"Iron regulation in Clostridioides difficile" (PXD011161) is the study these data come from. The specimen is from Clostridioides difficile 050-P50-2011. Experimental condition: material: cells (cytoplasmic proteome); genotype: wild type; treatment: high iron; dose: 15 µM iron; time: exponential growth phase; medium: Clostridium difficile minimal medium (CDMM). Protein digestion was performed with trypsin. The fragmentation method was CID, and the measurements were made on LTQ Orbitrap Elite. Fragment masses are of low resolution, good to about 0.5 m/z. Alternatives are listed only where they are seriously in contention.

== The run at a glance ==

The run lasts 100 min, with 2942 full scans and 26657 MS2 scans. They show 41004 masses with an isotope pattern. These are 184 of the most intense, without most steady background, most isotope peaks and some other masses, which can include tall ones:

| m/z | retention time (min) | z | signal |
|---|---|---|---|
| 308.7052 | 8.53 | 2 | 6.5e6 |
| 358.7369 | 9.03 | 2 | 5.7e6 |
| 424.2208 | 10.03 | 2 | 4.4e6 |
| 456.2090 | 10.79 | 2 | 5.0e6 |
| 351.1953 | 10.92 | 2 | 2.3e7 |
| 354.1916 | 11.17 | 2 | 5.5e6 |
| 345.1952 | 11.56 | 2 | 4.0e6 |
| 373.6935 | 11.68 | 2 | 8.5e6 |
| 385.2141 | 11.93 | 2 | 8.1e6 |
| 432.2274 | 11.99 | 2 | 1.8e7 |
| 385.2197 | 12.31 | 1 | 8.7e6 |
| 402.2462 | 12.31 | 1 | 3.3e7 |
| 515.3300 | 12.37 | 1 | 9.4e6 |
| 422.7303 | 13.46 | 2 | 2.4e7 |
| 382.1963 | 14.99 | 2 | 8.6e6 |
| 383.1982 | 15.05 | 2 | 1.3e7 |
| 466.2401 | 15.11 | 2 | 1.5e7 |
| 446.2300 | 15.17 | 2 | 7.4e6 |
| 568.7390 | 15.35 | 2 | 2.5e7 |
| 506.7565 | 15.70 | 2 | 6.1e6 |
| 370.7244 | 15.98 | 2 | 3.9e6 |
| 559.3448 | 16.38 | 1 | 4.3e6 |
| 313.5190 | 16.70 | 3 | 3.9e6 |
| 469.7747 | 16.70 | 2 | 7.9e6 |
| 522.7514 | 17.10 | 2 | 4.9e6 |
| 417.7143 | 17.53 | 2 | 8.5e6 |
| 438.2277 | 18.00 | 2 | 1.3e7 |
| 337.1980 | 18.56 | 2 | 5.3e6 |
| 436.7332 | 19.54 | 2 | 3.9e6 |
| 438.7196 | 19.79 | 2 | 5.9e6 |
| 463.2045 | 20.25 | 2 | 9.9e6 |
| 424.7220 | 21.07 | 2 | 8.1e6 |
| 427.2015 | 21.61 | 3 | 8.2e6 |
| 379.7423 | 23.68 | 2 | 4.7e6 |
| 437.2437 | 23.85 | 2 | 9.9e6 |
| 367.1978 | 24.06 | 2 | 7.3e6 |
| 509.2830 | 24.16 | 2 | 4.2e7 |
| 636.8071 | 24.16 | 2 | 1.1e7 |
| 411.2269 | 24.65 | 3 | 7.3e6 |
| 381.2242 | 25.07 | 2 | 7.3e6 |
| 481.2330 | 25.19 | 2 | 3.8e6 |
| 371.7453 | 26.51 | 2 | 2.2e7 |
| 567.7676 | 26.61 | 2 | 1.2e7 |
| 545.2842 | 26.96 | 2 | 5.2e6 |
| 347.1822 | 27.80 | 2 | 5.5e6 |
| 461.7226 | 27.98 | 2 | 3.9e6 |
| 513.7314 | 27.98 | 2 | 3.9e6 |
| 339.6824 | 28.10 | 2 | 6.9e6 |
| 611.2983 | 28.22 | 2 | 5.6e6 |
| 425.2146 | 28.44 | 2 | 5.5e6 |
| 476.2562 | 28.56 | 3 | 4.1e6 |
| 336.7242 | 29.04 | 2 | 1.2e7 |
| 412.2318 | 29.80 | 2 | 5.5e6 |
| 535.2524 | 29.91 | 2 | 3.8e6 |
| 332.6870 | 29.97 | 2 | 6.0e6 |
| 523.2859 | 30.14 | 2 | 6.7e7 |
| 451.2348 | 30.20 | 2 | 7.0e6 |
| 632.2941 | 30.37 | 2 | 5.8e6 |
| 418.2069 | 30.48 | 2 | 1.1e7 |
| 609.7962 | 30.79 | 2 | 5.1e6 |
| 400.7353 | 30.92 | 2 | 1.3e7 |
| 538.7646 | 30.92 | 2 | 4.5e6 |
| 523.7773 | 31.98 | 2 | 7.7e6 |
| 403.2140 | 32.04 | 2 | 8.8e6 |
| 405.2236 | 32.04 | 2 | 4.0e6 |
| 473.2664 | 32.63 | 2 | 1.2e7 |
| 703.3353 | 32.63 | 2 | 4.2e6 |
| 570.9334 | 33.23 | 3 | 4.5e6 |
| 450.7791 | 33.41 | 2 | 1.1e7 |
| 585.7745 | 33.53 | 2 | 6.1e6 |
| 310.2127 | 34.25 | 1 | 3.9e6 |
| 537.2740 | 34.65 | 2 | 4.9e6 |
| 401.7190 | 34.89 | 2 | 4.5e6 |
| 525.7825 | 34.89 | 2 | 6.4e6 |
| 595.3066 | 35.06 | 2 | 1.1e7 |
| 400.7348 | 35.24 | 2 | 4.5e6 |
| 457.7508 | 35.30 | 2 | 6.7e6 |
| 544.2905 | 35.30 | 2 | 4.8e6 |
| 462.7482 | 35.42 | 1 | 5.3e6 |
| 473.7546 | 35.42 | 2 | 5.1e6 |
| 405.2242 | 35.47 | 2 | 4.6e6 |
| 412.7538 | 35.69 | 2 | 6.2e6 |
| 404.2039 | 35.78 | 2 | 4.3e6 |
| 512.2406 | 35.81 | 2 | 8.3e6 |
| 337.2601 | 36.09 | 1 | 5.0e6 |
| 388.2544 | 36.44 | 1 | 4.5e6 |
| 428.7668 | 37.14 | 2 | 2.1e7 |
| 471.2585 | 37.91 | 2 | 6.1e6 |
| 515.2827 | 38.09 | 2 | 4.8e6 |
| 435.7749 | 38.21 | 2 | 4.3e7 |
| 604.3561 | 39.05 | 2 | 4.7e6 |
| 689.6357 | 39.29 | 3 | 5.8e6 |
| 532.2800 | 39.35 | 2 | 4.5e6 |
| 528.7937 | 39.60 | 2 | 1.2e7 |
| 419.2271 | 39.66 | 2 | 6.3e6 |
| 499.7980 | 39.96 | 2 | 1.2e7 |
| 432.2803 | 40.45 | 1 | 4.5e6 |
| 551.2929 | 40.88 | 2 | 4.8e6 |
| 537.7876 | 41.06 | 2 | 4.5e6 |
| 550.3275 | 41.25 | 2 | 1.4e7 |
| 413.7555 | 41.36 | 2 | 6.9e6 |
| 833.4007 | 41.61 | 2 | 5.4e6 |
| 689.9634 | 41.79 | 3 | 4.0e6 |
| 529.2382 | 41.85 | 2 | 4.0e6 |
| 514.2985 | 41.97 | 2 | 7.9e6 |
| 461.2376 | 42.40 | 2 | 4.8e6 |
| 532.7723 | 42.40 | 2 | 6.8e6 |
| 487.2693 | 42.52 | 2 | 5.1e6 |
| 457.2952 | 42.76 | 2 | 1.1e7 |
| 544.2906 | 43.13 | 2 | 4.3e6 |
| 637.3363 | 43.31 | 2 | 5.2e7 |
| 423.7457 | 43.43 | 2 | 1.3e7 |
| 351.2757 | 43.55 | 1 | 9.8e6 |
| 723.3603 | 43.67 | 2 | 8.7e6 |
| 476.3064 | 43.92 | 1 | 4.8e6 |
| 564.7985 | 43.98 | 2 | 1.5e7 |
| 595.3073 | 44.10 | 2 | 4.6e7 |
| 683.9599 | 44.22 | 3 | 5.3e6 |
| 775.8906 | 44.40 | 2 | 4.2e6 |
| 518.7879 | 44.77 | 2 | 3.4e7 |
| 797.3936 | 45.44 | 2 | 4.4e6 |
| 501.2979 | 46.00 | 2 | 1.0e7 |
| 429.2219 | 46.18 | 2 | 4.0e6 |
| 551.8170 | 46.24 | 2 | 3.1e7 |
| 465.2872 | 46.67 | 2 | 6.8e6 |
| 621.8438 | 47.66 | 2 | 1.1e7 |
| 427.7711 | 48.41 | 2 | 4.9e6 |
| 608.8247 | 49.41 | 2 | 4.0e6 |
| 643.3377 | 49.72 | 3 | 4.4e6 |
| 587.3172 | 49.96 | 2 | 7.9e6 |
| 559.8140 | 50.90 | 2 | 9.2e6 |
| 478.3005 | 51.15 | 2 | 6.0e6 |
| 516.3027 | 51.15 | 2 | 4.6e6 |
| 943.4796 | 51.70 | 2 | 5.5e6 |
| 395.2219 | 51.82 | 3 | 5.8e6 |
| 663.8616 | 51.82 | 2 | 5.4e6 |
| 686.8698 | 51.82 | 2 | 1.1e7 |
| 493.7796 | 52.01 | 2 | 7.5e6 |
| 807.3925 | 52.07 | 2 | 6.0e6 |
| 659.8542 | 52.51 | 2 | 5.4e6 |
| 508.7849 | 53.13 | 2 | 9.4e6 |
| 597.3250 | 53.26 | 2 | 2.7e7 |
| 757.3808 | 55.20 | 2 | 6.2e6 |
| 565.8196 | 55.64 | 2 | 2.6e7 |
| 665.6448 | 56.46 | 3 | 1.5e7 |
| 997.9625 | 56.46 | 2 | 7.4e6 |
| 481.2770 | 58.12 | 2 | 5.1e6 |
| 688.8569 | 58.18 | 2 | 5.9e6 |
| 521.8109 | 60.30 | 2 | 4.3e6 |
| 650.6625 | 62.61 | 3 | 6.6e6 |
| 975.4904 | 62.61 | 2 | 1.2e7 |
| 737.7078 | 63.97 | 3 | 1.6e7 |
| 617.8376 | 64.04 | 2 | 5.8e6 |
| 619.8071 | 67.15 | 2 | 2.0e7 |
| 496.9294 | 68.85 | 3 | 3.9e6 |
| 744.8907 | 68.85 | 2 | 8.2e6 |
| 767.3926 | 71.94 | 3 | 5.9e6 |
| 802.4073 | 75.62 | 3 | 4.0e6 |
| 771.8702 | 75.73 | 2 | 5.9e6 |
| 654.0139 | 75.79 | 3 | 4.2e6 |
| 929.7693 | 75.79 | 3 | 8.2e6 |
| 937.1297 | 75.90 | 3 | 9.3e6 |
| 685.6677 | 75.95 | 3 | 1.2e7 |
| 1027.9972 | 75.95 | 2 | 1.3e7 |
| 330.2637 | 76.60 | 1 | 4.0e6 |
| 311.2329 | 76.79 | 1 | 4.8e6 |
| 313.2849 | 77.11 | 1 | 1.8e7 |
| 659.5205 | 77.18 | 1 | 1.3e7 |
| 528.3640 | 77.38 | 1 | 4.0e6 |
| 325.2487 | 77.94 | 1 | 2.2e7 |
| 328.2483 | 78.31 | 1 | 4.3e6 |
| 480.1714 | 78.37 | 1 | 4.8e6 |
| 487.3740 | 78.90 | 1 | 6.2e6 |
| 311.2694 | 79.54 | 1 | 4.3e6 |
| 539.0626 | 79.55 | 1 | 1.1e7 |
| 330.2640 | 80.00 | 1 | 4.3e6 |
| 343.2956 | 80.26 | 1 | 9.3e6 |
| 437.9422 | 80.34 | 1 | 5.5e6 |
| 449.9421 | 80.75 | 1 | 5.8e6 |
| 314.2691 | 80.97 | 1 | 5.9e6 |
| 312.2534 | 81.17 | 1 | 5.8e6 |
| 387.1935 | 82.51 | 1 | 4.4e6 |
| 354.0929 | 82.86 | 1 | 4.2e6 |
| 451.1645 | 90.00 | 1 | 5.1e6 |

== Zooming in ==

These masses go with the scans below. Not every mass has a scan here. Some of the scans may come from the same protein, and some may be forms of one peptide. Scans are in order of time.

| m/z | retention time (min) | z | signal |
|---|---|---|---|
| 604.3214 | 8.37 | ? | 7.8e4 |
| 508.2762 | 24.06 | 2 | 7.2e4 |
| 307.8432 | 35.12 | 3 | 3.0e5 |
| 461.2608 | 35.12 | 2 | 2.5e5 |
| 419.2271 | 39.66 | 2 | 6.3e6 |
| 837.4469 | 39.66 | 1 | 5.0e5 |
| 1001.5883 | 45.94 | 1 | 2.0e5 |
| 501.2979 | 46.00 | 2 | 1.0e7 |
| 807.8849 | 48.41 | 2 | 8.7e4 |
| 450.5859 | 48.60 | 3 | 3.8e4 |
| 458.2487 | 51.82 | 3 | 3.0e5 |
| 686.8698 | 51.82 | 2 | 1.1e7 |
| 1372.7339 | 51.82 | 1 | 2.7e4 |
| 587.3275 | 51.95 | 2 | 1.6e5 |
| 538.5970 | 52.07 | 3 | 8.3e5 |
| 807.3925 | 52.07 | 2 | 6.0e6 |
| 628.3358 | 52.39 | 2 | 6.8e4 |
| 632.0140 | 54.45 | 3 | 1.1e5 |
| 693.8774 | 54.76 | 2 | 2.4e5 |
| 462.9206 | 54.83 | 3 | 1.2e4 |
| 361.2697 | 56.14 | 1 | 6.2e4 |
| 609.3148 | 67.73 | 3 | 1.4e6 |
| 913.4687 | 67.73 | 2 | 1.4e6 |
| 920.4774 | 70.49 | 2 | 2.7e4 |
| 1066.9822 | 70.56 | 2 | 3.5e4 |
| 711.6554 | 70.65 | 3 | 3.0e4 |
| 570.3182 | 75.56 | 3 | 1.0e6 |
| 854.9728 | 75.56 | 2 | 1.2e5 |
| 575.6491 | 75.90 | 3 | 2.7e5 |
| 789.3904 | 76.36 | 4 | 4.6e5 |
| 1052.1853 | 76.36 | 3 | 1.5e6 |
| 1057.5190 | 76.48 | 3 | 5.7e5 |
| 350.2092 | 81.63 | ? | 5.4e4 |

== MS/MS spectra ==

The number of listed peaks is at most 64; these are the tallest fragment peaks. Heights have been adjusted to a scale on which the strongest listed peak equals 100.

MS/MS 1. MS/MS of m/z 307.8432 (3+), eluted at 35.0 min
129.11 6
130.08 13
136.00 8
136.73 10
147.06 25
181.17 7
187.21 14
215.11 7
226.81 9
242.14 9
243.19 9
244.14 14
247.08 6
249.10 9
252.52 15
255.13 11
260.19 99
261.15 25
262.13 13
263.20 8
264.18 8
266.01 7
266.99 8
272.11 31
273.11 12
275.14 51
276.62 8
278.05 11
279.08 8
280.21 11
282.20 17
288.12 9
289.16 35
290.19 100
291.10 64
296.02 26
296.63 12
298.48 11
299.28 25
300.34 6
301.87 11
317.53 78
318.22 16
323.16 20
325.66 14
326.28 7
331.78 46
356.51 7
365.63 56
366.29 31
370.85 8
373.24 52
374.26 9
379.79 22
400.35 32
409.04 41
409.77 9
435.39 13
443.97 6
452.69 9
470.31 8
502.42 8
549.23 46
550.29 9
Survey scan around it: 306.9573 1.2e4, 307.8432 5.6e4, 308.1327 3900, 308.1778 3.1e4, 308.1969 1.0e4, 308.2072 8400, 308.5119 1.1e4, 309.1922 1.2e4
Fragment matches: 147.06 is y1 +K | 260.19 is y2 +L | 373.24 is y3 +L | 325.66 is y5++ +YN | 272.11 is b2 +DR | 136.73 is b2++ | 549.23 is b4 +YN | 275.14 is b4++ | 331.78 is b5++ +L | 129.11 is y1-H2O | 130.08 is y1-NH3 | 242.14 is y2-H2O | 243.19 is y2-NH3 | 255.13 is b2-NH3 | 244.14 is a2 or y4++ | 136.00 is imm Y | 374.26 is y3 isotope | 550.29 is b4 isotope
Proposed peptide: DRYNLLK
Posterior probability: 0.98
Source protein: DNA-directed RNA polymerase subunit beta (rpoB, Q18CF1)

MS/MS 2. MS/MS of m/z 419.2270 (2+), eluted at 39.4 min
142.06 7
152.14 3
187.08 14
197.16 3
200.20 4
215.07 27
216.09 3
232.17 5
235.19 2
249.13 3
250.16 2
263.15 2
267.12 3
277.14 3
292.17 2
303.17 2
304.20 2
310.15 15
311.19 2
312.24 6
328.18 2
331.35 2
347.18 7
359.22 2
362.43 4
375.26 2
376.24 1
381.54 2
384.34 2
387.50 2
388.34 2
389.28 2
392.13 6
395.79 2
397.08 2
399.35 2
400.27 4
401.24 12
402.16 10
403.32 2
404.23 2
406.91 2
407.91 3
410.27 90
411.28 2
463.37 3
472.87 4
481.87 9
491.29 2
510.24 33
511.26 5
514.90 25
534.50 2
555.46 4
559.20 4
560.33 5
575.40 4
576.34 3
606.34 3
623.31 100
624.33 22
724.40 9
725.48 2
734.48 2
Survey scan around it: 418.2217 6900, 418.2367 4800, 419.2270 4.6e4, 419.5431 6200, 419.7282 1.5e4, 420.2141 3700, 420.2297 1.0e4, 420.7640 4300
Fragment matches: 232.17 is y2 +GR | 347.18 is y3 +D | 510.24 is y4 +Y | 623.31 is y5 +L | 724.40 is y6 +T | 215.07 is b2 +LT | 491.29 is b4 +LY | 197.16 is b2-H2O | 310.15 is b3-H2O | 187.08 is a2 | 410.27 is precursor-H2O++ | 511.26 is y4 isotope | 624.33 is y5 isotope | 725.48 is y6 isotope
Proposed peptide: LTLYDGR
Posterior probability: 0.99
Source protein: DNA-directed RNA polymerase subunit beta (rpoB, Q18CF1)

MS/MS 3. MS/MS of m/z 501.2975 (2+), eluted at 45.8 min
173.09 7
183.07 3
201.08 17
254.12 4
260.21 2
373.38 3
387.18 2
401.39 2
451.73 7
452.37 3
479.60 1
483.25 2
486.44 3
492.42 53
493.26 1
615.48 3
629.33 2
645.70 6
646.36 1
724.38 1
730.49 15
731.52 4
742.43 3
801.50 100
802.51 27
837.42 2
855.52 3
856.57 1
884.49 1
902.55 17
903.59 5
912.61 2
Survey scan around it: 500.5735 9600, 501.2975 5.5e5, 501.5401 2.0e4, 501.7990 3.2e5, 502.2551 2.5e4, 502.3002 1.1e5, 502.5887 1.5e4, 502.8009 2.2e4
Fragment matches: 260.21 is y2 +IK | 373.38 is y3 +I | 486.44 is y4 +I | 615.48 is y5 +E | 730.49 is y6 +D | 801.50 is y7 +A | 401.39 is y7++ | 902.55 is y8 +T | 451.73 is y8++ | 201.08 is b2 +VT | 387.18 is b4 +AD | 629.33 is b6 +EI | 742.43 is b7 +I | 855.52 is b8 +I | 884.49 is y8-H2O | 183.07 is b2-H2O | 254.12 is b3-H2O | 724.38 is b7-H2O | 173.09 is a2 | 492.42 is precursor-H2O++ | 731.52 is y6 isotope | 802.51 is y7 isotope | 856.57 is b8 isotope | 903.59 is y8 isotope
Proposed peptide: VTADEIIIK
Posterior probability: 0.99
Source protein: DNA-directed RNA polymerase subunit beta (rpoB, Q18CF1)

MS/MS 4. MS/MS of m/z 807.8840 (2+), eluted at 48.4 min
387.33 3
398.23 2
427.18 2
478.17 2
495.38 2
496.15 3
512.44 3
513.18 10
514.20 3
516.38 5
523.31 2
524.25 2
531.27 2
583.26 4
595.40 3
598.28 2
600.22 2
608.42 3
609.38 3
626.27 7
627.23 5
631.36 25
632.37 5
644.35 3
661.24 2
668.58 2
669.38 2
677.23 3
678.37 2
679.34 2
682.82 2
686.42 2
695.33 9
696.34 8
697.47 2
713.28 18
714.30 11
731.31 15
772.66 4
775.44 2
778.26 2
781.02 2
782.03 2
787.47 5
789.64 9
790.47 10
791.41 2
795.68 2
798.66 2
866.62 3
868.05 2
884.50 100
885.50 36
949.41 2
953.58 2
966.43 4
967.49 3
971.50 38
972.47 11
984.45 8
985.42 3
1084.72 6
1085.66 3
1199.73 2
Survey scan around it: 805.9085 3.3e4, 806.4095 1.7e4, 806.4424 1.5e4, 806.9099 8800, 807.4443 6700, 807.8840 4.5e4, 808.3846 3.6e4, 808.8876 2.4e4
Fragment matches: 387.33 is y3 +LVR | 516.38 is y4 +E | 631.36 is y5 +N(deam) | 787.47 is y7 +GV | 884.50 is y8 +P | 971.50 is y9 +S | 1084.72 is y10 +L | 1199.73 is y11 +D | 644.35 is b6 | 731.31 is b7 +S | 984.45 is b10 +PGV | 513.18 is b5-H2O | 626.27 is b6-H2O | 713.28 is b7-H2O | 966.43 is b10-H2O | 632.37 is y5 isotope | 885.50 is y8 isotope | 972.47 is y9 isotope | 985.42 is b10 isotope | 1085.66 is y10 isotope
Proposed peptide: ENGDDLSPGVN(deam)ELVR
Posterior probability: 0.99
Source protein: DNA-directed RNA polymerase subunit beta (rpoB, Q18CF1)

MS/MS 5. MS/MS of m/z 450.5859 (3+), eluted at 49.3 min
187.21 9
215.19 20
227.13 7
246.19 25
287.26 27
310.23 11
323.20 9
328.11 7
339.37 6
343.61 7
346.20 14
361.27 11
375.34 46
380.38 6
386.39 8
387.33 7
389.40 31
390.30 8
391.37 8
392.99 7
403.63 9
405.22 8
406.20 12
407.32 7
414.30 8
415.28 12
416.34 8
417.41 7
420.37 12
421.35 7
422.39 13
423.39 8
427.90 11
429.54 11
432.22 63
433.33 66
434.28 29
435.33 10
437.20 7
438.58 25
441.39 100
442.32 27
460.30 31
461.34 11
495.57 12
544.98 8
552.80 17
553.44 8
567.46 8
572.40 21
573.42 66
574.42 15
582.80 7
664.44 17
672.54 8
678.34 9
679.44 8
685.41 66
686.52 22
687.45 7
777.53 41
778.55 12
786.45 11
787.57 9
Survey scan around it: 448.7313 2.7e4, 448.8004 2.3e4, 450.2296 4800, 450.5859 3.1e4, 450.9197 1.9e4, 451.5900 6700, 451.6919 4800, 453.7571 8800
Fragment matches: 246.19 is y2 +VK | 361.27 is y3 +D | 460.30 is y4 +V | 573.42 is y5 +I | 287.26 is y5++ | 664.44 is b7 | 777.53 is b8 +I | 389.40 is b8++ | 495.57 is b10++ +IV | 552.80 is b11++ +D | 380.38 is b8-H2O++ | 461.34 is y4 isotope | 574.42 is y5 isotope | 778.55 is b8 isotope
Proposed peptide: VPHGESGIIVDVK
Posterior probability: 0.99
Source protein: DNA-directed RNA polymerase subunit beta (rpoB, Q18CF1)

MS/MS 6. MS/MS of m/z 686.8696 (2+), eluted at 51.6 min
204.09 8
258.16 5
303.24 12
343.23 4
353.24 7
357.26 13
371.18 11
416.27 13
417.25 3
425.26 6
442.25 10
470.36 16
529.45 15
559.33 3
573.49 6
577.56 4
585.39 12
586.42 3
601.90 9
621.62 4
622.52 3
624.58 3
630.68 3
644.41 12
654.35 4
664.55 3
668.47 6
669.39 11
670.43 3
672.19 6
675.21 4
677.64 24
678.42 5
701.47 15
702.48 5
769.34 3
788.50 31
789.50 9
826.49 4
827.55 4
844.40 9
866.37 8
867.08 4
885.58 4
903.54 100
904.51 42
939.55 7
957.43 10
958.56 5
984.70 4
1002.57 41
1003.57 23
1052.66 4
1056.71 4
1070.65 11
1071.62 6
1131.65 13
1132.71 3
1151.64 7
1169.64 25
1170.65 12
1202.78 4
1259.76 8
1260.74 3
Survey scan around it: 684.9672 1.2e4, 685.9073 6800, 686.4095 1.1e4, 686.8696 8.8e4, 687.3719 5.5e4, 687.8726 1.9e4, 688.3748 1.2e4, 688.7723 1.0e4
Fragment matches: 204.09 is y2 +GK | 303.24 is y3 +V | 416.27 is y4 +L | 529.45 is y5 +I | 644.41 is y6 +D | 701.47 is y7 +G | 788.50 is y8 +S | 903.54 is y9 +D | 1002.57 is y10 +V | 1131.65 is y11 +E | 1202.78 is y12 +A | 601.90 is y12++ | 1259.76 is y13 +G | 371.18 is b4 | 470.36 is b5 +V | 585.39 is b6 +D | 844.40 is b9 +SGD | 957.43 is b10 +I | 1070.65 is b11 +L | 1169.64 is b12 +V | 885.58 is y9-H2O | 984.70 is y10-H2O | 353.24 is b4-H2O | 654.35 is b7-H2O | 826.49 is b9-H2O | 939.55 is b10-H2O | 1052.66 is b11-H2O | 1151.64 is b12-H2O | 343.23 is a4 | 442.25 is a5 | 417.25 is y4 isotope | 586.42 is b6 isotope | 702.48 is y7 isotope | 789.50 is y8 isotope | 904.51 is y9 isotope | 958.56 is b10 isotope | 1003.57 is y10 isotope | 1071.62 is b11 isotope | 1132.71 is y11 isotope | 1170.65 is b12 isotope | 1260.74 is y13 isotope
Proposed peptide: IGAEVDSGDILVGK
Posterior probability: 0.99
Source protein: DNA-directed RNA polymerase subunit beta (rpoB, Q18CF1)

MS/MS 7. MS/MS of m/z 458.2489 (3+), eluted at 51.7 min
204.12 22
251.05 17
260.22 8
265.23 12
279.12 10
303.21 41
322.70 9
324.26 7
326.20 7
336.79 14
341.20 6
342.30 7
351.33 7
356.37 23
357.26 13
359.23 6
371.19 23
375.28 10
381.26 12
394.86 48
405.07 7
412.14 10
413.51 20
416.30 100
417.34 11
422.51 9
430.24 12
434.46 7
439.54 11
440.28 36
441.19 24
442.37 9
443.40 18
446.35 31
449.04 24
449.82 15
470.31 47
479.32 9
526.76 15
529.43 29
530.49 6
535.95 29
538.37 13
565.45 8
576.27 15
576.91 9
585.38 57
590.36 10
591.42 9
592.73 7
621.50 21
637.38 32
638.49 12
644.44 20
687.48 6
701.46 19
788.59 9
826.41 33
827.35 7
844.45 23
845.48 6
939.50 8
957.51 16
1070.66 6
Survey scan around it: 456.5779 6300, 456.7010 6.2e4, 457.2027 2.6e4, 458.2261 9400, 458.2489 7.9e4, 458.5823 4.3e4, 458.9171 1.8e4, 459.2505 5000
The same neutral mass as scan 6, in a different charge state and at about the same time. Shared peaks include that scan's b11, y2, y3, y4, y5, y6, y7 and y8.
Fragment matches: 204.12 is y2 +GK | 303.21 is y3 +V | 416.30 is y4 +L | 529.43 is y5 +I | 265.23 is y5++ | 644.44 is y6 +D | 322.70 is y6++ | 701.46 is y7 +G | 351.33 is y7++ | 788.59 is y8 +S | 394.86 is y8++ | 371.19 is b4 | 470.31 is b5 +V | 336.79 is b7++ +DS | 844.45 is b9 +GD | 957.51 is b10 +I | 479.32 is b10++ | 1070.66 is b11 +L | 535.95 is b11++ | 342.30 is y7-H2O++ | 443.40 is y9-H2O++ | 621.50 is y13-H2O++ | 356.37 is b8-H2O++ | 826.41 is b9-H2O | 939.50 is b10-H2O | 526.76 is b11-H2O++ | 585.38 is b12++ or b6 | 417.34 is y4 isotope | 530.49 is y5 isotope | 827.35 is b9-H2O isotope | 845.48 is b9 isotope
Proposed peptide: IGAEVDSGDILVGK
Posterior probability: 0.99
Source protein: DNA-directed RNA polymerase subunit beta (rpoB, Q18CF1)

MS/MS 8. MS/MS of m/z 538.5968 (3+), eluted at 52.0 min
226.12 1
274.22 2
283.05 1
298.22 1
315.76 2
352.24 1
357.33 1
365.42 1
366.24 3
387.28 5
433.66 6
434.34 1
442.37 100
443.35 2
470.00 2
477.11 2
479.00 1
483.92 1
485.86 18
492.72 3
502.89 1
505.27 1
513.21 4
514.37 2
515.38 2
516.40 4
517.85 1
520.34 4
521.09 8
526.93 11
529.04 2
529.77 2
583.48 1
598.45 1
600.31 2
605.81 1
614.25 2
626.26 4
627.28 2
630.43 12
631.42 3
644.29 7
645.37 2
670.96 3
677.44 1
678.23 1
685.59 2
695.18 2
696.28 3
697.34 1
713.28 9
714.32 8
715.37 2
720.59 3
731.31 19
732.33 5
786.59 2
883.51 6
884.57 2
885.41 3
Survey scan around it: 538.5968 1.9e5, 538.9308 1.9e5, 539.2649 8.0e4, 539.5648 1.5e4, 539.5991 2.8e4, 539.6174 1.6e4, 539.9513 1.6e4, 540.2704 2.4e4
Against scan 4, the neutral mass is about 0.98 Da lighter. Recurring here: that scan's b6, b7, y3 and y4.
Fragment matches: 274.22 is y2 +VR | 387.28 is y3 +L | 516.40 is y4 +E | 630.43 is y5 +N | 315.76 is y5++ | 883.51 is y8 +PGV | 442.37 is y8++ | 485.86 is y9++ +S | 644.29 is b6 | 731.31 is b7 +S | 366.24 is b7++ | 885.41 is b9 +PG | 492.72 is b10++ +V | 614.25 is b12++ +NE | 670.96 is b13++ +L | 720.59 is b14++ +V | 513.21 is b5-H2O | 626.26 is b6-H2O | 713.28 is b7-H2O | 631.42 is y5 isotope | 645.37 is b6 isotope | 732.33 is b7 isotope | 884.57 is y8 isotope
Proposed peptide: ENGDDLSPGVNELVR
Posterior probability: 0.99
Source protein: DNA-directed RNA polymerase subunit beta (rpoB, Q18CF1)

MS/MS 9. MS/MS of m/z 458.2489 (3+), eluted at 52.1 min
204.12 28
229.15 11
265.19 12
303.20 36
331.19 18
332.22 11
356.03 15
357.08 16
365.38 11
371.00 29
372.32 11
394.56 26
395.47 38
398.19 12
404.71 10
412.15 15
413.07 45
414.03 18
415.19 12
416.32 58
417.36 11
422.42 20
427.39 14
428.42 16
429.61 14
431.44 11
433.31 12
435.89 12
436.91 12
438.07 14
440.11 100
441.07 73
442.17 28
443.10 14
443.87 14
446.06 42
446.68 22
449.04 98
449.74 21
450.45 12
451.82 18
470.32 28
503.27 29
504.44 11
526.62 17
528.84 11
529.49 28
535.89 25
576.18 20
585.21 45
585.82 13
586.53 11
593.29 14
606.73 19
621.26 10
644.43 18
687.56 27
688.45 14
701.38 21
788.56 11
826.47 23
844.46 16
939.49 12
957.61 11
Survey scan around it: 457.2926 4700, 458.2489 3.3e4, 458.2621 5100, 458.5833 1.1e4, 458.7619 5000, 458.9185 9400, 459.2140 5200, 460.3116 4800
The same precursor as scan 7 and at about the same time. Shared peaks include that scan's b11++, y2, y3, y4, y5, y6, y7 and y8.
Fragment matches: 204.12 is y2 +GK | 303.20 is y3 +V | 416.32 is y4 +L | 529.49 is y5 +I | 644.43 is y6 +D | 701.38 is y7 +G | 788.56 is y8 +S | 365.38 is b8++ | 844.46 is b9 +D | 535.89 is b11++ +IL | 470.32 is b5 or b10-H2O++ | 585.21 is b6 or b12++ | 417.36 is y4 isotope
Proposed peptide: IGAEVDSGDILVGK
Posterior probability: 0.99
Source protein: DNA-directed RNA polymerase subunit beta (rpoB, Q18CF1)

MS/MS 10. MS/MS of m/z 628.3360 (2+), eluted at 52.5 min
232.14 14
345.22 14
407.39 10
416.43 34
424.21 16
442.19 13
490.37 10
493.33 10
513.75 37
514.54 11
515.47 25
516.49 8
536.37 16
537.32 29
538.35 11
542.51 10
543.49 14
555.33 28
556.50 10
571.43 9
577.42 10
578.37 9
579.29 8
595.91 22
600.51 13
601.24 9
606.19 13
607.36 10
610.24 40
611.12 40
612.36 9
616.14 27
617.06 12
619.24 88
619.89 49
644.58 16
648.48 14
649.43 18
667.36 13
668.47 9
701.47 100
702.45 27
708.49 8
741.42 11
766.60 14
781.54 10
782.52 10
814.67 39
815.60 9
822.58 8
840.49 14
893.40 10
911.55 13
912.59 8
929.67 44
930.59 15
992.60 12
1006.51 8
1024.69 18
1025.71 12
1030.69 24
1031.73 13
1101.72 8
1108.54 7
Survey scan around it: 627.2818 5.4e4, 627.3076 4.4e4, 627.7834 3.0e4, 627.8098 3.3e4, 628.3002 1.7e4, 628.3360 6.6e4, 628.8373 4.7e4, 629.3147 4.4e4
Fragment matches: 232.14 is y2 +GR | 345.22 is y3 +L | 416.43 is y4 +A | 515.47 is y5 +V | 644.58 is y6 +E | 701.47 is y7 +G | 814.67 is y8 +L | 929.67 is y9 +D | 1030.69 is y10 +T | 1101.72 is y11 +A | 442.19 is b5 | 555.33 is b6 +L | 741.42 is b8 +GE | 840.49 is b9 +V | 911.55 is b10 +A | 1024.69 is b11 +L | 537.32 is b6-H2O | 822.58 is b9-H2O | 619.24 is precursor-H2O++ | 516.49 is y5 isotope | 538.35 is b6-H2O isotope | 556.50 is b6 isotope | 702.45 is y7 isotope | 815.60 is y8 isotope | 930.59 is y9 isotope | 1025.71 is b11 isotope | 1031.73 is y10 isotope
Proposed peptide: GPATDLGEVALGR
Posterior probability: 0.99
Source protein: DNA-directed RNA polymerase subunit beta (rpoB, Q18CF1)

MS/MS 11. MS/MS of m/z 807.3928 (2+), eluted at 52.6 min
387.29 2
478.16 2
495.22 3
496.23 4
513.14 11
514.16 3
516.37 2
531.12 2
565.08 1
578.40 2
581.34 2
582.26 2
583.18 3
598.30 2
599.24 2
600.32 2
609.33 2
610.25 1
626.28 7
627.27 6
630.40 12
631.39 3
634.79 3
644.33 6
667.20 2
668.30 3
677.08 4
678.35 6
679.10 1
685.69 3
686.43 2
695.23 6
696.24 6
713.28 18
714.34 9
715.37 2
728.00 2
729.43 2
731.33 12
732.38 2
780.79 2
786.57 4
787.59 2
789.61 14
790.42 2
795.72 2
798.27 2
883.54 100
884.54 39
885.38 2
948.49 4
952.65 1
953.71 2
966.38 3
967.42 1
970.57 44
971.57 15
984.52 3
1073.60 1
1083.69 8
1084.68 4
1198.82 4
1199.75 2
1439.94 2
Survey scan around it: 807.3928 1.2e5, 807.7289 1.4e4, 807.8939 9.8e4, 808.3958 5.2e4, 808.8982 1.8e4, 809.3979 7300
The same neutral mass as scan 8, in a different charge state. Recurring here: scan 8's b6, b7, y3, y4, y5 and y8.
Fragment matches: 387.29 is y3 +LVR | 516.37 is y4 +E | 630.40 is y5 +N | 786.57 is y7 +GV | 883.54 is y8 +P | 970.57 is y9 +S | 1083.69 is y10 +L | 1198.82 is y11 +D | 644.33 is b6 | 731.33 is b7 +S | 984.52 is b10 +PGV | 513.14 is b5-H2O | 626.28 is b6-H2O | 713.28 is b7-H2O | 966.38 is b10-H2O | 631.39 is y5 isotope | 732.38 is b7 isotope | 787.59 is y7 isotope | 884.54 is y8 isotope | 971.57 is y9 isotope | 1084.68 is y10 isotope | 1199.75 is y11 isotope
Proposed peptide: ENGDDLSPGVNELVR
Posterior probability: 0.99
Source protein: DNA-directed RNA polymerase subunit beta (rpoB, Q18CF1)

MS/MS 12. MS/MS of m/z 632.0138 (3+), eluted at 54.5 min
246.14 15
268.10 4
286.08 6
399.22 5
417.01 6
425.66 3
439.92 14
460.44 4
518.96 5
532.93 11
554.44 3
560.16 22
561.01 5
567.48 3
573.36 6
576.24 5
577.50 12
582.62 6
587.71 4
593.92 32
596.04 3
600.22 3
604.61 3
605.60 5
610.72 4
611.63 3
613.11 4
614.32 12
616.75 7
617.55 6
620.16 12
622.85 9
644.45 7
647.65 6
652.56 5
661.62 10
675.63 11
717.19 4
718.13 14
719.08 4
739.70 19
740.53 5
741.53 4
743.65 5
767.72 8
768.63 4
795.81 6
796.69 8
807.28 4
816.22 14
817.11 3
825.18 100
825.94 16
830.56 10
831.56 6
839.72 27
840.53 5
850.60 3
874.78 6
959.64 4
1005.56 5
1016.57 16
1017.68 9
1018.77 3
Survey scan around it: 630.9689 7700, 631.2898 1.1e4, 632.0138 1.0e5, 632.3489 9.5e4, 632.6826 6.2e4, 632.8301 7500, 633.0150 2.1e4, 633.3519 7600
Relative to scan 5, the neutral mass is about 544.28 Da heavier. The peaks in common include scan 5's y2, y4 and y5. Moved by the same mass, divided by the ion's charge: scan 5's b8++ to 661.62 (b13++ here), b10++ to 767.72 (b15++ here), b11++ to 825.18 (b16++ here).
Fragment matches: 246.14 is y2 +VK | 460.44 is y4 +VD | 573.36 is y5 +I | 830.56 is y8 +SGI | 959.64 is y9 +E | 1016.57 is y10 +G | 577.50 is y11++ +H | 675.63 is y13++ +VP | 739.70 is y14++ +K | 839.72 is y16++ +SL | 560.16 is y16+++ | 593.92 is y17+++ +T | 644.45 is b6 | 439.92 is b8++ +PH | 532.93 is b10++ +GE | 661.62 is b13++ +SGI | 718.13 is b14++ +I | 767.72 is b15++ +V | 825.18 is b16++ +D | 399.22 is b4-H2O | 816.22 is b16-H2O++ | 831.56 is y8 isotope | 1017.68 is y10 isotope
Proposed peptide: DTSLKVPHGESGIIVDVK
Posterior probability: 0.99
Source protein: DNA-directed RNA polymerase subunit beta (rpoB, Q18CF1)

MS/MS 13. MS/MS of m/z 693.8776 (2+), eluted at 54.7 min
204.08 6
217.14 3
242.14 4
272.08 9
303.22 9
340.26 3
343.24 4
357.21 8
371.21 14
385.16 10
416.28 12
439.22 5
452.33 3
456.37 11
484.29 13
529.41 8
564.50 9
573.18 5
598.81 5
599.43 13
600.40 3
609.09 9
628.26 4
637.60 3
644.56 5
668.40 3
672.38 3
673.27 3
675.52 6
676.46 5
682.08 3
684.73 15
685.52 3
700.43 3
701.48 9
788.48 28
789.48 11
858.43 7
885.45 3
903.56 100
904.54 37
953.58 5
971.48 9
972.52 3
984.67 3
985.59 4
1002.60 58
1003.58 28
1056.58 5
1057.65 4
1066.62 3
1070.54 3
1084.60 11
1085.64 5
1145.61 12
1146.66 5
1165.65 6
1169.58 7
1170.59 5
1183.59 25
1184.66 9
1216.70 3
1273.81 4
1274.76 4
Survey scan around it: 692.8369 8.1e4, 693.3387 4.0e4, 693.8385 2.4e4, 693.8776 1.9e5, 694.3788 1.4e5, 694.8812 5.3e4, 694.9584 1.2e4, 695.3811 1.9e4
Relative to scan 7, this peptide measures about 14.02 Da heavier. The peaks in common include that scan's y2, y3, y4, y5, y6, y7 and y8. Shifted by that mass: scan 7's b4 to 385.16, b5 to 484.29, b9 to 858.43, b10 to 971.48, b11 to 1084.60.
Fragment matches: 204.08 is y2 +GK | 303.22 is y3 +V | 416.28 is y4 +L | 529.41 is y5 +I | 644.56 is y6 +D | 701.48 is y7 +G | 788.48 is y8 +S | 903.56 is y9 +D | 452.33 is y9++ | 1002.60 is y10 +V | 1145.61 is y11 +E(me) | 1216.70 is y12 +A | 609.09 is y12++ | 1273.81 is y13 +G | 242.14 is b3 +IGA | 385.16 is b4 +E(me) | 484.29 is b5 +V | 599.43 is b6 +D | 858.43 is b9 +SGD | 971.48 is b10 +I | 1084.60 is b11 +L | 1183.59 is b12 +V | 885.45 is y9-H2O | 984.67 is y10-H2O | 985.59 is y10-NH3 | 564.50 is y11-H2O++ | 668.40 is b7-H2O | 953.58 is b10-H2O | 1066.62 is b11-H2O | 1165.65 is b12-H2O | 357.21 is a4 | 456.37 is a5 | 1056.58 is a11 | 684.73 is precursor-H2O++ | 600.40 is b6 isotope | 789.48 is y8 isotope | 904.54 is y9 isotope | 972.52 is b10 isotope | 1003.58 is y10 isotope | 1085.64 is b11 isotope | 1146.66 is y11 isotope | 1184.66 is b12 isotope | 1274.76 is y13 isotope
Proposed peptide: IGAE(me)VDSGDILVGK
Posterior probability: 0.90
Source protein: DNA-directed RNA polymerase subunit beta (rpoB, Q18CF1)

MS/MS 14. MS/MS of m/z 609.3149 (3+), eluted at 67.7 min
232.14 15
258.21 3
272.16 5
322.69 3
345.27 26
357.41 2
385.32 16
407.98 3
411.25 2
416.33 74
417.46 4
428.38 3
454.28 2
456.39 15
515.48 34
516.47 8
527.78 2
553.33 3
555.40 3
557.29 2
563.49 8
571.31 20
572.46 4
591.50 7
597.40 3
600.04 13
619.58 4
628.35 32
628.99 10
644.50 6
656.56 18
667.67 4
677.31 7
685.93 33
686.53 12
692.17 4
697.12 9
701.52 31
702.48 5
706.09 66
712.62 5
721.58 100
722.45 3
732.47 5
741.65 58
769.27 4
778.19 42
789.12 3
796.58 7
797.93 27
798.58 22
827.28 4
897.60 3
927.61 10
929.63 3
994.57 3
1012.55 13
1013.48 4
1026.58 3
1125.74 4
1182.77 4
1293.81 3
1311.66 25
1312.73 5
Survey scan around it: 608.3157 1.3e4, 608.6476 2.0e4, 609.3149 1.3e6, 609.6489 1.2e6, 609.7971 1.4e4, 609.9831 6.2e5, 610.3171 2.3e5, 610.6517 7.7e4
Against scan 10, this peptide measures about 570.27 Da heavier. Recurring here: scan 10's y2, y3, y4, y5, y6, y7 and y9. Moved by the same mass: that scan's b5 to 1012.55 (b11 here), b6 to 1125.74 (b12 here), b8 to 1311.66 (b14 here).
Fragment matches: 232.14 is y2 +GR | 345.27 is y3 +L | 416.33 is y4 +A | 515.48 is y5 +V | 258.21 is y5++ | 644.50 is y6 +E | 701.52 is y7 +G | 407.98 is y8++ +L | 929.63 is y9 +D | 600.04 is y12++ +PAT | 685.93 is y14++ +DG | 721.58 is y15++ +A | 778.19 is y16++ +I | 272.16 is b3 +GDV | 385.32 is b4 +I | 456.39 is b5 +A | 571.31 is b6 +D | 897.60 is b10 | 1012.55 is b11 +D | 1125.74 is b12 +L | 563.49 is b12++ | 1182.77 is b13 +G | 1311.66 is b14 +E | 656.56 is b14++ | 706.09 is b15++ +V | 741.65 is b16++ +A | 797.93 is b17++ +L | 553.33 is b6-H2O | 994.57 is b11-H2O | 697.12 is b15-H2O++ | 732.47 is b16-H2O++ | 789.12 is b17-H2O++ | 628.35 is b7 or y13++ | 417.46 is y4 isotope | 516.47 is y5 isotope | 572.46 is b6 isotope | 702.48 is y7 isotope | 1013.48 is b11 isotope | 1312.73 is b14 isotope
Proposed peptide: GDVIADGPATDLGEVALGR
Posterior probability: 0.99
Source protein: DNA-directed RNA polymerase subunit beta (rpoB, Q18CF1)

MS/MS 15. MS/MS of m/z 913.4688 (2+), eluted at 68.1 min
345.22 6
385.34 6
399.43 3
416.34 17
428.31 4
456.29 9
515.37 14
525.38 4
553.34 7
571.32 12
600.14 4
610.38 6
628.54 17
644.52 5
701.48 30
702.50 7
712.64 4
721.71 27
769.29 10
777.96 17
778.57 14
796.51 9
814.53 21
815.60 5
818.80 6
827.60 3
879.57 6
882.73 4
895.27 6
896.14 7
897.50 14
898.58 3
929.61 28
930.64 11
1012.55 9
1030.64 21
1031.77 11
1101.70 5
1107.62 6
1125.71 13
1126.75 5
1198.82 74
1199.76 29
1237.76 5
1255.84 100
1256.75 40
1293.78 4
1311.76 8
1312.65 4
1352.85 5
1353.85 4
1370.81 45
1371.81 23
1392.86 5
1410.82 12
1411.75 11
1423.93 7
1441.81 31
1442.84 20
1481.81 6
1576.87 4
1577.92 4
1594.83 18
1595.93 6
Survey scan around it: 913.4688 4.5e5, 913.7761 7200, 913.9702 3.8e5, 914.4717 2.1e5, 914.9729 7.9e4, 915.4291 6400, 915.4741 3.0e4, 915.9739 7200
The same neutral mass as scan 14, in a different charge state and at about the same time. Shared peaks include scan 14's y4, y5, y6, y7, y9, y12++, y15++ and y16++.
Fragment matches: 345.22 is y3 +LGR | 416.34 is y4 +A | 515.37 is y5 +V | 644.52 is y6 +E | 701.48 is y7 +G | 814.53 is y8 +L | 929.61 is y9 +D | 1030.64 is y10 +T | 1101.70 is y11 +A | 1198.82 is y12 +P | 600.14 is y12++ | 1255.84 is y13 +G | 1370.81 is y14 +D | 1441.81 is y15 +A | 721.71 is y15++ | 777.96 is y16++ +I | 827.60 is y17++ +V | 385.34 is b4 | 456.29 is b5 +A | 571.32 is b6 +D | 796.51 is b9 +GPA | 897.50 is b10 +T | 1012.55 is b11 +D | 1125.71 is b12 +L | 1311.76 is b14 +GE | 1410.82 is b15 +V | 1481.81 is b16 +A | 1594.83 is b17 +L | 1237.76 is y13-H2O | 1352.85 is y14-H2O | 1423.93 is y15-H2O | 553.34 is b6-H2O | 610.38 is b7-H2O | 879.57 is b10-H2O | 1107.62 is b12-H2O | 1293.78 is b14-H2O | 1392.86 is b15-H2O | 1576.87 is b17-H2O | 428.31 is a5 | 628.54 is y13++ or b7 | 702.50 is y7 isotope | 815.60 is y8 isotope | 898.58 is b10 isotope | 930.64 is y9 isotope | 1031.77 is y10 isotope | 1126.75 is b12 isotope | 1199.76 is y12 isotope | 1256.75 is y13 isotope | 1312.65 is b14 isotope | 1371.81 is y14 isotope | 1411.75 is b15 isotope | 1442.84 is y15 isotope | 1595.93 is b17 isotope
Proposed peptide: GDVIADGPATDLGEVALGR
Posterior probability: 0.99
Source protein: DNA-directed RNA polymerase subunit beta (rpoB, Q18CF1)

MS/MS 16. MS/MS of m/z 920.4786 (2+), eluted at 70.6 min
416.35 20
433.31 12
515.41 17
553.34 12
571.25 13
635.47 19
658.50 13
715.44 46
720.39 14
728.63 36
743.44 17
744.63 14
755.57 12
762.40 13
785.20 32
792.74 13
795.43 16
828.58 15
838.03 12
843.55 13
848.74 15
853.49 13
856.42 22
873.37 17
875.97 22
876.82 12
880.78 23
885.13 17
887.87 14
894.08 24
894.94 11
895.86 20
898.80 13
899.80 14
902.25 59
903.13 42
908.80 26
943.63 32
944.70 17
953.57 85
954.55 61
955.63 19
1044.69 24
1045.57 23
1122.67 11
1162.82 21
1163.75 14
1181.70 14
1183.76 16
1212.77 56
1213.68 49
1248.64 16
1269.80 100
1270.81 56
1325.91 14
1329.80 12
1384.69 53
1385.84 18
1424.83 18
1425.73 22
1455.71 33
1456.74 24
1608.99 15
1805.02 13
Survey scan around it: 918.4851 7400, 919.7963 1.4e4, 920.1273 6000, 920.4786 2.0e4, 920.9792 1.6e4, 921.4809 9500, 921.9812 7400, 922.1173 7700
Compared with scan 15, this peptide measures about 14.02 Da heavier. Recurring here: that scan's b6, y4 and y5. Shifted by that mass: that scan's b15 to 1424.83, b17 to 1608.99, y6 to 658.50, y7 to 715.44, y8 to 828.58.
Fragment matches: 416.35 is y4 | 515.41 is y5 +V | 658.50 is y6 +E(me) | 715.44 is y7 +G | 828.58 is y8 +L | 943.63 is y9 +D | 1044.69 is y10 +T | 1212.77 is y12 +PA | 1269.80 is y13 +G | 635.47 is y13++ | 1384.69 is y14 +D | 1455.71 is y15 +A | 728.63 is y15++ | 785.20 is y16++ +I | 571.25 is b6 | 1424.83 is b15 | 1608.99 is b17 +AL | 553.34 is b6-H2O | 944.70 is y9 isotope | 1213.68 is y12 isotope | 1270.81 is y13 isotope | 1385.84 is y14 isotope | 1456.74 is y15 isotope
Proposed peptide: GDVIADGPATDLGE(me)VALGR
Posterior probability: 0.90
Source protein: DNA-directed RNA polymerase subunit beta (rpoB, Q18CF1)

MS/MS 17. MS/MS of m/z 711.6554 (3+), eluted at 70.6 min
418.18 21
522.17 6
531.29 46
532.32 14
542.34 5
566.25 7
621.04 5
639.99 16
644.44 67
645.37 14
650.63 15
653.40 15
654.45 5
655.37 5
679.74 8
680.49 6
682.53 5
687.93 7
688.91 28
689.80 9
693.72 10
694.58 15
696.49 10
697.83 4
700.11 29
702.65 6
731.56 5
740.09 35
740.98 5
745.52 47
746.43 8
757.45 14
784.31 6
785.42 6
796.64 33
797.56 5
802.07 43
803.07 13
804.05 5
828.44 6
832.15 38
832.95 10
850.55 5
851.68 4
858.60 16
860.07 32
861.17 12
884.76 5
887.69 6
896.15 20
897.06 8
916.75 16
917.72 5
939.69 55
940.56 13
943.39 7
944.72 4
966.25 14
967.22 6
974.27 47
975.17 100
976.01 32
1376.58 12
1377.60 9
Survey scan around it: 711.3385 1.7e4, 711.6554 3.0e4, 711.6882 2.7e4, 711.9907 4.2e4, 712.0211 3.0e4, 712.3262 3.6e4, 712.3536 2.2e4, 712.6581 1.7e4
Fragment matches: 418.18 is y3 +NER | 531.29 is y4 +I | 644.44 is y5 +L | 757.45 is y6 +I | 828.44 is y7 +A | 621.04 is b5 | 784.31 is b6 +Y | 653.40 is b10++ | 1376.58 is b11 +A | 688.91 is b11++ | 745.52 is b12++ +I | 802.07 is b13++ +L | 858.60 is b14++ +I | 522.17 is b8-H2O++ | 679.74 is b11-H2O++ | 532.32 is y4 isotope | 645.37 is y5 isotope | 1377.60 is b11 isotope
Proposed peptide: M(ox)TWEGYNYEDAILINER
Posterior probability: 0.95
Source protein: DNA-directed RNA polymerase subunit beta (rpoB, Q18CF1)

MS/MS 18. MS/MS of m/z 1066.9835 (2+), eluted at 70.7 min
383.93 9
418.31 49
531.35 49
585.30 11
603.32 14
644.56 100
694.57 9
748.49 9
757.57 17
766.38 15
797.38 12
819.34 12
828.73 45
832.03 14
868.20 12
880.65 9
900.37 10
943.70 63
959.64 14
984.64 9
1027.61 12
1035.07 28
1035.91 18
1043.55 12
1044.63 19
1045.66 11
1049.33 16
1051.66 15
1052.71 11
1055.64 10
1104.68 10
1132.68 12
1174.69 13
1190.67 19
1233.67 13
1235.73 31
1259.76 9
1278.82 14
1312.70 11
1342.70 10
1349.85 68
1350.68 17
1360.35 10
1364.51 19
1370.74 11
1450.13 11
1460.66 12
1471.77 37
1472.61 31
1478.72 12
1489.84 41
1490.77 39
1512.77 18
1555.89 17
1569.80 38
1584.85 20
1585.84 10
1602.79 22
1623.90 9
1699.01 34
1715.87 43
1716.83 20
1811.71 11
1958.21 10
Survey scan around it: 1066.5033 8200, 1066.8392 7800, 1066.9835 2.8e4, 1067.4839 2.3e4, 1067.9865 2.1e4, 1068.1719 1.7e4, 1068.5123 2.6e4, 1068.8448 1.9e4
Same neutral mass as scan 17, at another charge and at about the same time. Recurring here: that scan's y3, y4, y5, y6 and y7.
Fragment matches: 418.31 is y3 +NER | 531.35 is y4 +I | 644.56 is y5 +L | 757.57 is y6 +I | 828.73 is y7 +A | 943.70 is y8 +D | 1235.73 is y10 +YE | 1349.85 is y11 +N | 1512.77 is y12 +Y | 1569.80 is y13 +G | 1699.01 is y14 +E | 1190.67 is b9 | 1489.84 is b12 +DAI | 1602.79 is b13 +L | 1715.87 is b14 +I | 1055.64 is y9-NH3 | 603.32 is b5-H2O | 766.38 is b6-H2O | 1043.55 is b8-H2O | 1044.63 is b8-NH3 | 1471.77 is b12-H2O | 1584.85 is b13-H2O | 1045.66 is b8-NH3 isotope | 1350.68 is y11 isotope | 1472.61 is b12-H2O isotope | 1490.77 is b12 isotope | 1716.83 is b14 isotope
Proposed peptide: M(ox)TWEGYNYEDAILINER
Posterior probability: 0.95
Source protein: DNA-directed RNA polymerase subunit beta (rpoB, Q18CF1)

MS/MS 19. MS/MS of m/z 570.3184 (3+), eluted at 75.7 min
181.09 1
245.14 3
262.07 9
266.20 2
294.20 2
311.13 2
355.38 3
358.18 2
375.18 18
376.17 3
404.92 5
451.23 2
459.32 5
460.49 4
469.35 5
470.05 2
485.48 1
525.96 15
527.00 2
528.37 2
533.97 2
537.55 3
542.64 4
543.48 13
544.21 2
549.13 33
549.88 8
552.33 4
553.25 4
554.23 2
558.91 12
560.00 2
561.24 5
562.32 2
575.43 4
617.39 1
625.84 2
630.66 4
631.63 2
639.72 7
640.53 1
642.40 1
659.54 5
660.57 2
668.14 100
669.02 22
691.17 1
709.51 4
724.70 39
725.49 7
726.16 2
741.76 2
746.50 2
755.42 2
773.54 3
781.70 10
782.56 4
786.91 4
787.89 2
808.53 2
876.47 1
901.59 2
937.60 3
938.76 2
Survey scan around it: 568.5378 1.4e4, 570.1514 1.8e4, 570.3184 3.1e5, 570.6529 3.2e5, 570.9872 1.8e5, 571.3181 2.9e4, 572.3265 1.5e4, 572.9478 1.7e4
Fragment matches: 459.32 is y5 | 709.51 is y7 +HL | 355.38 is y7++ | 808.53 is y8 +V | 404.92 is y8++ | 937.60 is y9 +E | 469.35 is y9++ | 525.96 is y10++ +L | 575.43 is y11++ +V | 668.14 is y13++ +GQ | 724.70 is y14++ +I | 781.70 is y15++ +N | 262.07 is b2 +M(ox)N | 375.18 is b3 +I | 245.14 is b2-NH3 | 376.17 is b3 isotope | 938.76 is y9 isotope
Proposed peptide: M(ox)NIGQVLEVHLGLAAK
Posterior probability: 0.99
Source protein: DNA-directed RNA polymerase subunit beta (rpoB, Q18CF1)

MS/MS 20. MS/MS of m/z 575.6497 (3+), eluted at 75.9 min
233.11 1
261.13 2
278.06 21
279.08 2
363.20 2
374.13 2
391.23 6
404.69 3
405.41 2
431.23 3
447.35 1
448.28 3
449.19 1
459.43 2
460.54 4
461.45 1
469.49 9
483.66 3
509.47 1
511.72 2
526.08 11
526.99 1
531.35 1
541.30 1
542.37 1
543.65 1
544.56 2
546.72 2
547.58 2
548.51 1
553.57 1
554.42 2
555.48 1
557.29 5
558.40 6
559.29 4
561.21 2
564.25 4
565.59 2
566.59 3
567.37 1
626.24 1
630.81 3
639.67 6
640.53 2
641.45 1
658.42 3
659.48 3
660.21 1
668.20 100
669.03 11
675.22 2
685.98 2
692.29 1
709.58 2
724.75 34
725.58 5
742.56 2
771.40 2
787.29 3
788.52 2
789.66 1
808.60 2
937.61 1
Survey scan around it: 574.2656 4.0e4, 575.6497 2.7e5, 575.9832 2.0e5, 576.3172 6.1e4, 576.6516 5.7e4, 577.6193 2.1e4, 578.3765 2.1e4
Compared with scan 19, the neutral mass is about 15.99 Da heavier. Shared peaks include scan 19's y7, y8++, y9++, y10++, y13++ and y14++. Shifted by that mass: scan 19's b2 to 278.06, b3 to 391.23.
Fragment matches: 709.58 is y7 | 404.69 is y8++ +V | 469.49 is y9++ +E | 526.08 is y10++ +L | 639.67 is y12++ +QV | 668.20 is y13++ +G | 724.75 is y14++ +I | 278.06 is b2 +M(diox)N | 391.23 is b3 +I | 448.28 is b4 +G | 566.59 is y11-H2O++ | 261.13 is b2-NH3 | 431.23 is b4-NH3 | 558.40 is b5-H2O | 658.42 is b6-NH3
Proposed peptide: M(diox)NIGQVLEVHLGLAAK
Posterior probability: 0.85
Other possibilities: none of these (0.15)
Source protein: DNA-directed RNA polymerase subunit beta (rpoB, Q18CF1)

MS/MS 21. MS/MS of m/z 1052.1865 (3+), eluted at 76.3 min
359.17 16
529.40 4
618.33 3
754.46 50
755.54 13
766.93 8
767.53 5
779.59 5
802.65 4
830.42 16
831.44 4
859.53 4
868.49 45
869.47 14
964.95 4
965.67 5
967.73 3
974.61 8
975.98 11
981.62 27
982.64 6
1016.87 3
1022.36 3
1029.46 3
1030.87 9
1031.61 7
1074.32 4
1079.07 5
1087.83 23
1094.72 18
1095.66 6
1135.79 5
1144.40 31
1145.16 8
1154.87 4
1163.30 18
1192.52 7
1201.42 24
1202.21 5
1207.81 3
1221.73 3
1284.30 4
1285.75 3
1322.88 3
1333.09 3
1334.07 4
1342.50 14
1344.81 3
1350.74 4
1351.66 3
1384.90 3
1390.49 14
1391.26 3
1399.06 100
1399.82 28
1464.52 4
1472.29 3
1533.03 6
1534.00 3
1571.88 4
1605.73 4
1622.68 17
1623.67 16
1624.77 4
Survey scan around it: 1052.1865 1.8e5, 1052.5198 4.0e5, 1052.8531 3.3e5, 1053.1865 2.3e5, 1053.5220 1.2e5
Fragment matches: 359.17 is y3 +PSR | 529.40 is y5 +GI | 754.46 is y7 +PQ | 868.49 is y8 +N | 981.62 is y9 +L | 1094.72 is y10 +I | 1207.81 is y11 +I | 1322.88 is y12 +D | 1533.03 is y14 +PL | 766.93 is y14++ | 967.73 is y18++ | 1163.30 is y21++ +PFM(ox) | 830.42 is b7 | 1350.74 is b11 | 1464.52 is b12 +N | 1622.68 is b14 +GT | 974.61 is b17++ +PLD | 1030.87 is b18++ +I | 1087.83 is b19++ +I | 1144.40 is b20++ +L | 1201.42 is b21++ +N | 1342.50 is b24++ +PQG | 1399.06 is b25++ +I | 1605.73 is b14-NH3 | 755.54 is y7 isotope | 831.44 is b7 isotope | 869.47 is y8 isotope | 982.64 is y9 isotope | 1095.66 is y10 isotope | 1351.66 is b11 isotope | 1534.00 is y14 isotope | 1623.67 is b14 isotope
Proposed peptide: VLPEEDM(ox)PFM(ox)ENGTPLDIILNPQGIPSR
Posterior probability: 0.99
Source protein: DNA-directed RNA polymerase subunit beta (rpoB, Q18CF1)

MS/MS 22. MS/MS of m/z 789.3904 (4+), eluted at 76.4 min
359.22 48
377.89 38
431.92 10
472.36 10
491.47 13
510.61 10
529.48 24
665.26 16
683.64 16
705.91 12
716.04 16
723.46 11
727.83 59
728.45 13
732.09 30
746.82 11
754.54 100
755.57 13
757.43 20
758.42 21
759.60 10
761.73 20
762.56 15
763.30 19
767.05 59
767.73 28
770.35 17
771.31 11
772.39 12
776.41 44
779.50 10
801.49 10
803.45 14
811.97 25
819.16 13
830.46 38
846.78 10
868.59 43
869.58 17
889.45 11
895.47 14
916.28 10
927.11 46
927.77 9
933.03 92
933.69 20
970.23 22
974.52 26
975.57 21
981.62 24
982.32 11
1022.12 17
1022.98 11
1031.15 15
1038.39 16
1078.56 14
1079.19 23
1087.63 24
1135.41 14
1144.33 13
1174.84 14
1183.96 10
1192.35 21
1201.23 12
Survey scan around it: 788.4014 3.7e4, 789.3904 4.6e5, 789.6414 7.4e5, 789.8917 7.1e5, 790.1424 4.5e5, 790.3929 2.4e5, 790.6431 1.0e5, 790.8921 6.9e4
Same neutral mass as scan 21, at another charge and at about the same time. The peaks in common include that scan's b20++, b21++, y3, y5, y7, y8, y9 and y14++.
Fragment matches: 359.22 is y3 +PSR | 472.36 is y4 +I | 529.48 is y5 +G | 754.54 is y7 +PQ | 377.89 is y7++ | 868.59 is y8 +N | 981.62 is y9 +L | 491.47 is y9++ | 767.05 is y14++ | 830.46 is b7 | 811.97 is b14++ | 974.52 is b17++ +PLD | 1031.15 is b18++ +I | 1087.63 is b19++ +I | 1144.33 is b20++ +L | 1201.23 is b21++ +N | 1192.35 is b21-H2O++ | 755.57 is y7 isotope | 869.58 is y8 isotope
Proposed peptide: VLPEEDM(ox)PFM(ox)ENGTPLDIILNPQGIPSR
Posterior probability: 0.90
Source protein: DNA-directed RNA polymerase subunit beta (rpoB, Q18CF1)

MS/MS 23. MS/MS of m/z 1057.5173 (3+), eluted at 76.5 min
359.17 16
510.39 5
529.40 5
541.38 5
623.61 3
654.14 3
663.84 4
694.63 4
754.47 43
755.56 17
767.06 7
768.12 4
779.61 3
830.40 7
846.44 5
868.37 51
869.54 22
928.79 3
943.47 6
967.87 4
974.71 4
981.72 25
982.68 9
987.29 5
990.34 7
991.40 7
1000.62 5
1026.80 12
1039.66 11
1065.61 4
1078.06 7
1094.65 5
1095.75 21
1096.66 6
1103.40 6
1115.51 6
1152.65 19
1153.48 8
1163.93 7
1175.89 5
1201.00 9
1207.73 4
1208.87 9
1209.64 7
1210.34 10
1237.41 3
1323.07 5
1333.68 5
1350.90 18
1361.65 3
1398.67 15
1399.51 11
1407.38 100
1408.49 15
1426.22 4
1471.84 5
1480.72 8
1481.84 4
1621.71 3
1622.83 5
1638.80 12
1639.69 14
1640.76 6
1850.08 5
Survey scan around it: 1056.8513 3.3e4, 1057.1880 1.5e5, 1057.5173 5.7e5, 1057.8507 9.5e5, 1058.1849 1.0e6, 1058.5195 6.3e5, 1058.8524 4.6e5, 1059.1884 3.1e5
Fragment matches: 359.17 is y3 +PSR | 529.40 is y5 +GI | 754.47 is y7 +PQ | 981.72 is y9 +LN | 1094.65 is y10 +I | 1207.73 is y11 +I | 767.06 is y14++ +PLD | 967.87 is y18++ | 846.44 is b7 | 943.47 is b8 +P | 1237.41 is b10 +FM(ox) | 1480.72 is b12 +EN | 1638.80 is b14 +GT | 1095.75 is b19++ | 1208.87 is b21++ +LN | 1621.71 is b14-NH3 | 868.37 is y8 or b15++ | 755.56 is y7 isotope | 1481.84 is b12 isotope | 1639.69 is b14 isotope
Proposed peptide: VLPEEDM(diox)PFM(ox)ENGTPLDIILNPQGIPSR
Posterior probability: 0.35
Other possibilities: none of these (0.65)
Source protein: DNA-directed RNA polymerase subunit beta (rpoB, Q18CF1), if the peptide is right

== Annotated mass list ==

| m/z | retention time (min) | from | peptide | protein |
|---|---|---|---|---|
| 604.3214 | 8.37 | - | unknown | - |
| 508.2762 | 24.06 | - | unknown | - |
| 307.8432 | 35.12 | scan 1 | DRYNLLK | rpoB |
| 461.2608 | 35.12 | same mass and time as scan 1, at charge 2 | DRYNLLK | rpoB |
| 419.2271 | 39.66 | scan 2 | LTLYDGR | rpoB |
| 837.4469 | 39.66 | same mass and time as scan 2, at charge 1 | LTLYDGR | rpoB |
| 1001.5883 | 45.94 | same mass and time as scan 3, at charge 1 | VTADEIIIK | rpoB |
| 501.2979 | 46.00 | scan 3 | VTADEIIIK | rpoB |
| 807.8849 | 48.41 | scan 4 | ENGDDLSPGVN(deam)ELVR | rpoB |
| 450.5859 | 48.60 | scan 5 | VPHGESGIIVDVK | rpoB |
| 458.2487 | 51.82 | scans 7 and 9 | IGAEVDSGDILVGK | rpoB |
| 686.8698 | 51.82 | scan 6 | IGAEVDSGDILVGK | rpoB |
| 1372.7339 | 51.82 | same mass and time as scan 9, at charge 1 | IGAEVDSGDILVGK | rpoB |
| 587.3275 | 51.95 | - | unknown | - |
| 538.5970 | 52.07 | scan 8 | ENGDDLSPGVNELVR | rpoB |
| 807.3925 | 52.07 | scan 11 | ENGDDLSPGVNELVR | rpoB |
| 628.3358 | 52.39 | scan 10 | GPATDLGEVALGR | rpoB |
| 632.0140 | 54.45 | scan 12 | DTSLKVPHGESGIIVDVK | rpoB |
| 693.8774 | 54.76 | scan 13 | IGAE(me)VDSGDILVGK | rpoB |
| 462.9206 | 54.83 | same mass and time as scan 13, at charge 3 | IGAE(me)VDSGDILVGK | rpoB |
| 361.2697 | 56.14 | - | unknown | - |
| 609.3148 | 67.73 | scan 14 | GDVIADGPATDLGEVALGR | rpoB |
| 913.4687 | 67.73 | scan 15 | GDVIADGPATDLGEVALGR | rpoB |
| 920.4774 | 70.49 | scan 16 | GDVIADGPATDLGE(me)VALGR | rpoB |
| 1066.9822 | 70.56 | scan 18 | M(ox)TWEGYNYEDAILINER | rpoB |
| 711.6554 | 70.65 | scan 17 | M(ox)TWEGYNYEDAILINER | rpoB |
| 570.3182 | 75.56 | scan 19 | M(ox)NIGQVLEVHLGLAAK | rpoB |
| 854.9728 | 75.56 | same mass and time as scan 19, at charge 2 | M(ox)NIGQVLEVHLGLAAK | rpoB |
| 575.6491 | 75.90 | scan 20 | M(diox)NIGQVLEVHLGLAAK | rpoB |
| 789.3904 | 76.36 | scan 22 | VLPEEDM(ox)PFM(ox)ENGTPLDIILNPQGIPSR | rpoB |
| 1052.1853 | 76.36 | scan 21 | VLPEEDM(ox)PFM(ox)ENGTPLDIILNPQGIPSR | rpoB |
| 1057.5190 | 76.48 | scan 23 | VLPEEDM(diox)PFM(ox)ENGTPLDIILNPQGIPSR (only a guess) | rpoB, if the peptide is right |
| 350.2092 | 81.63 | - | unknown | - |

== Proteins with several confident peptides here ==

- Scans 1, 2, 3, 4, 5, 6, 7, 8, 9, 10, 11, 12, 13, 14, 15, 16, 17, 18, 19, 20, 21 and 22: 12 peptides of DNA-directed RNA polymerase subunit beta (rpoB, Q18CF1). These scans cover residues 706-714, 721-727, 752-770, 777-793, 845-858, 887-904, 909-923, 951-994 and 1028-1034 of its 1238 residues. Scan 23 may belong here too.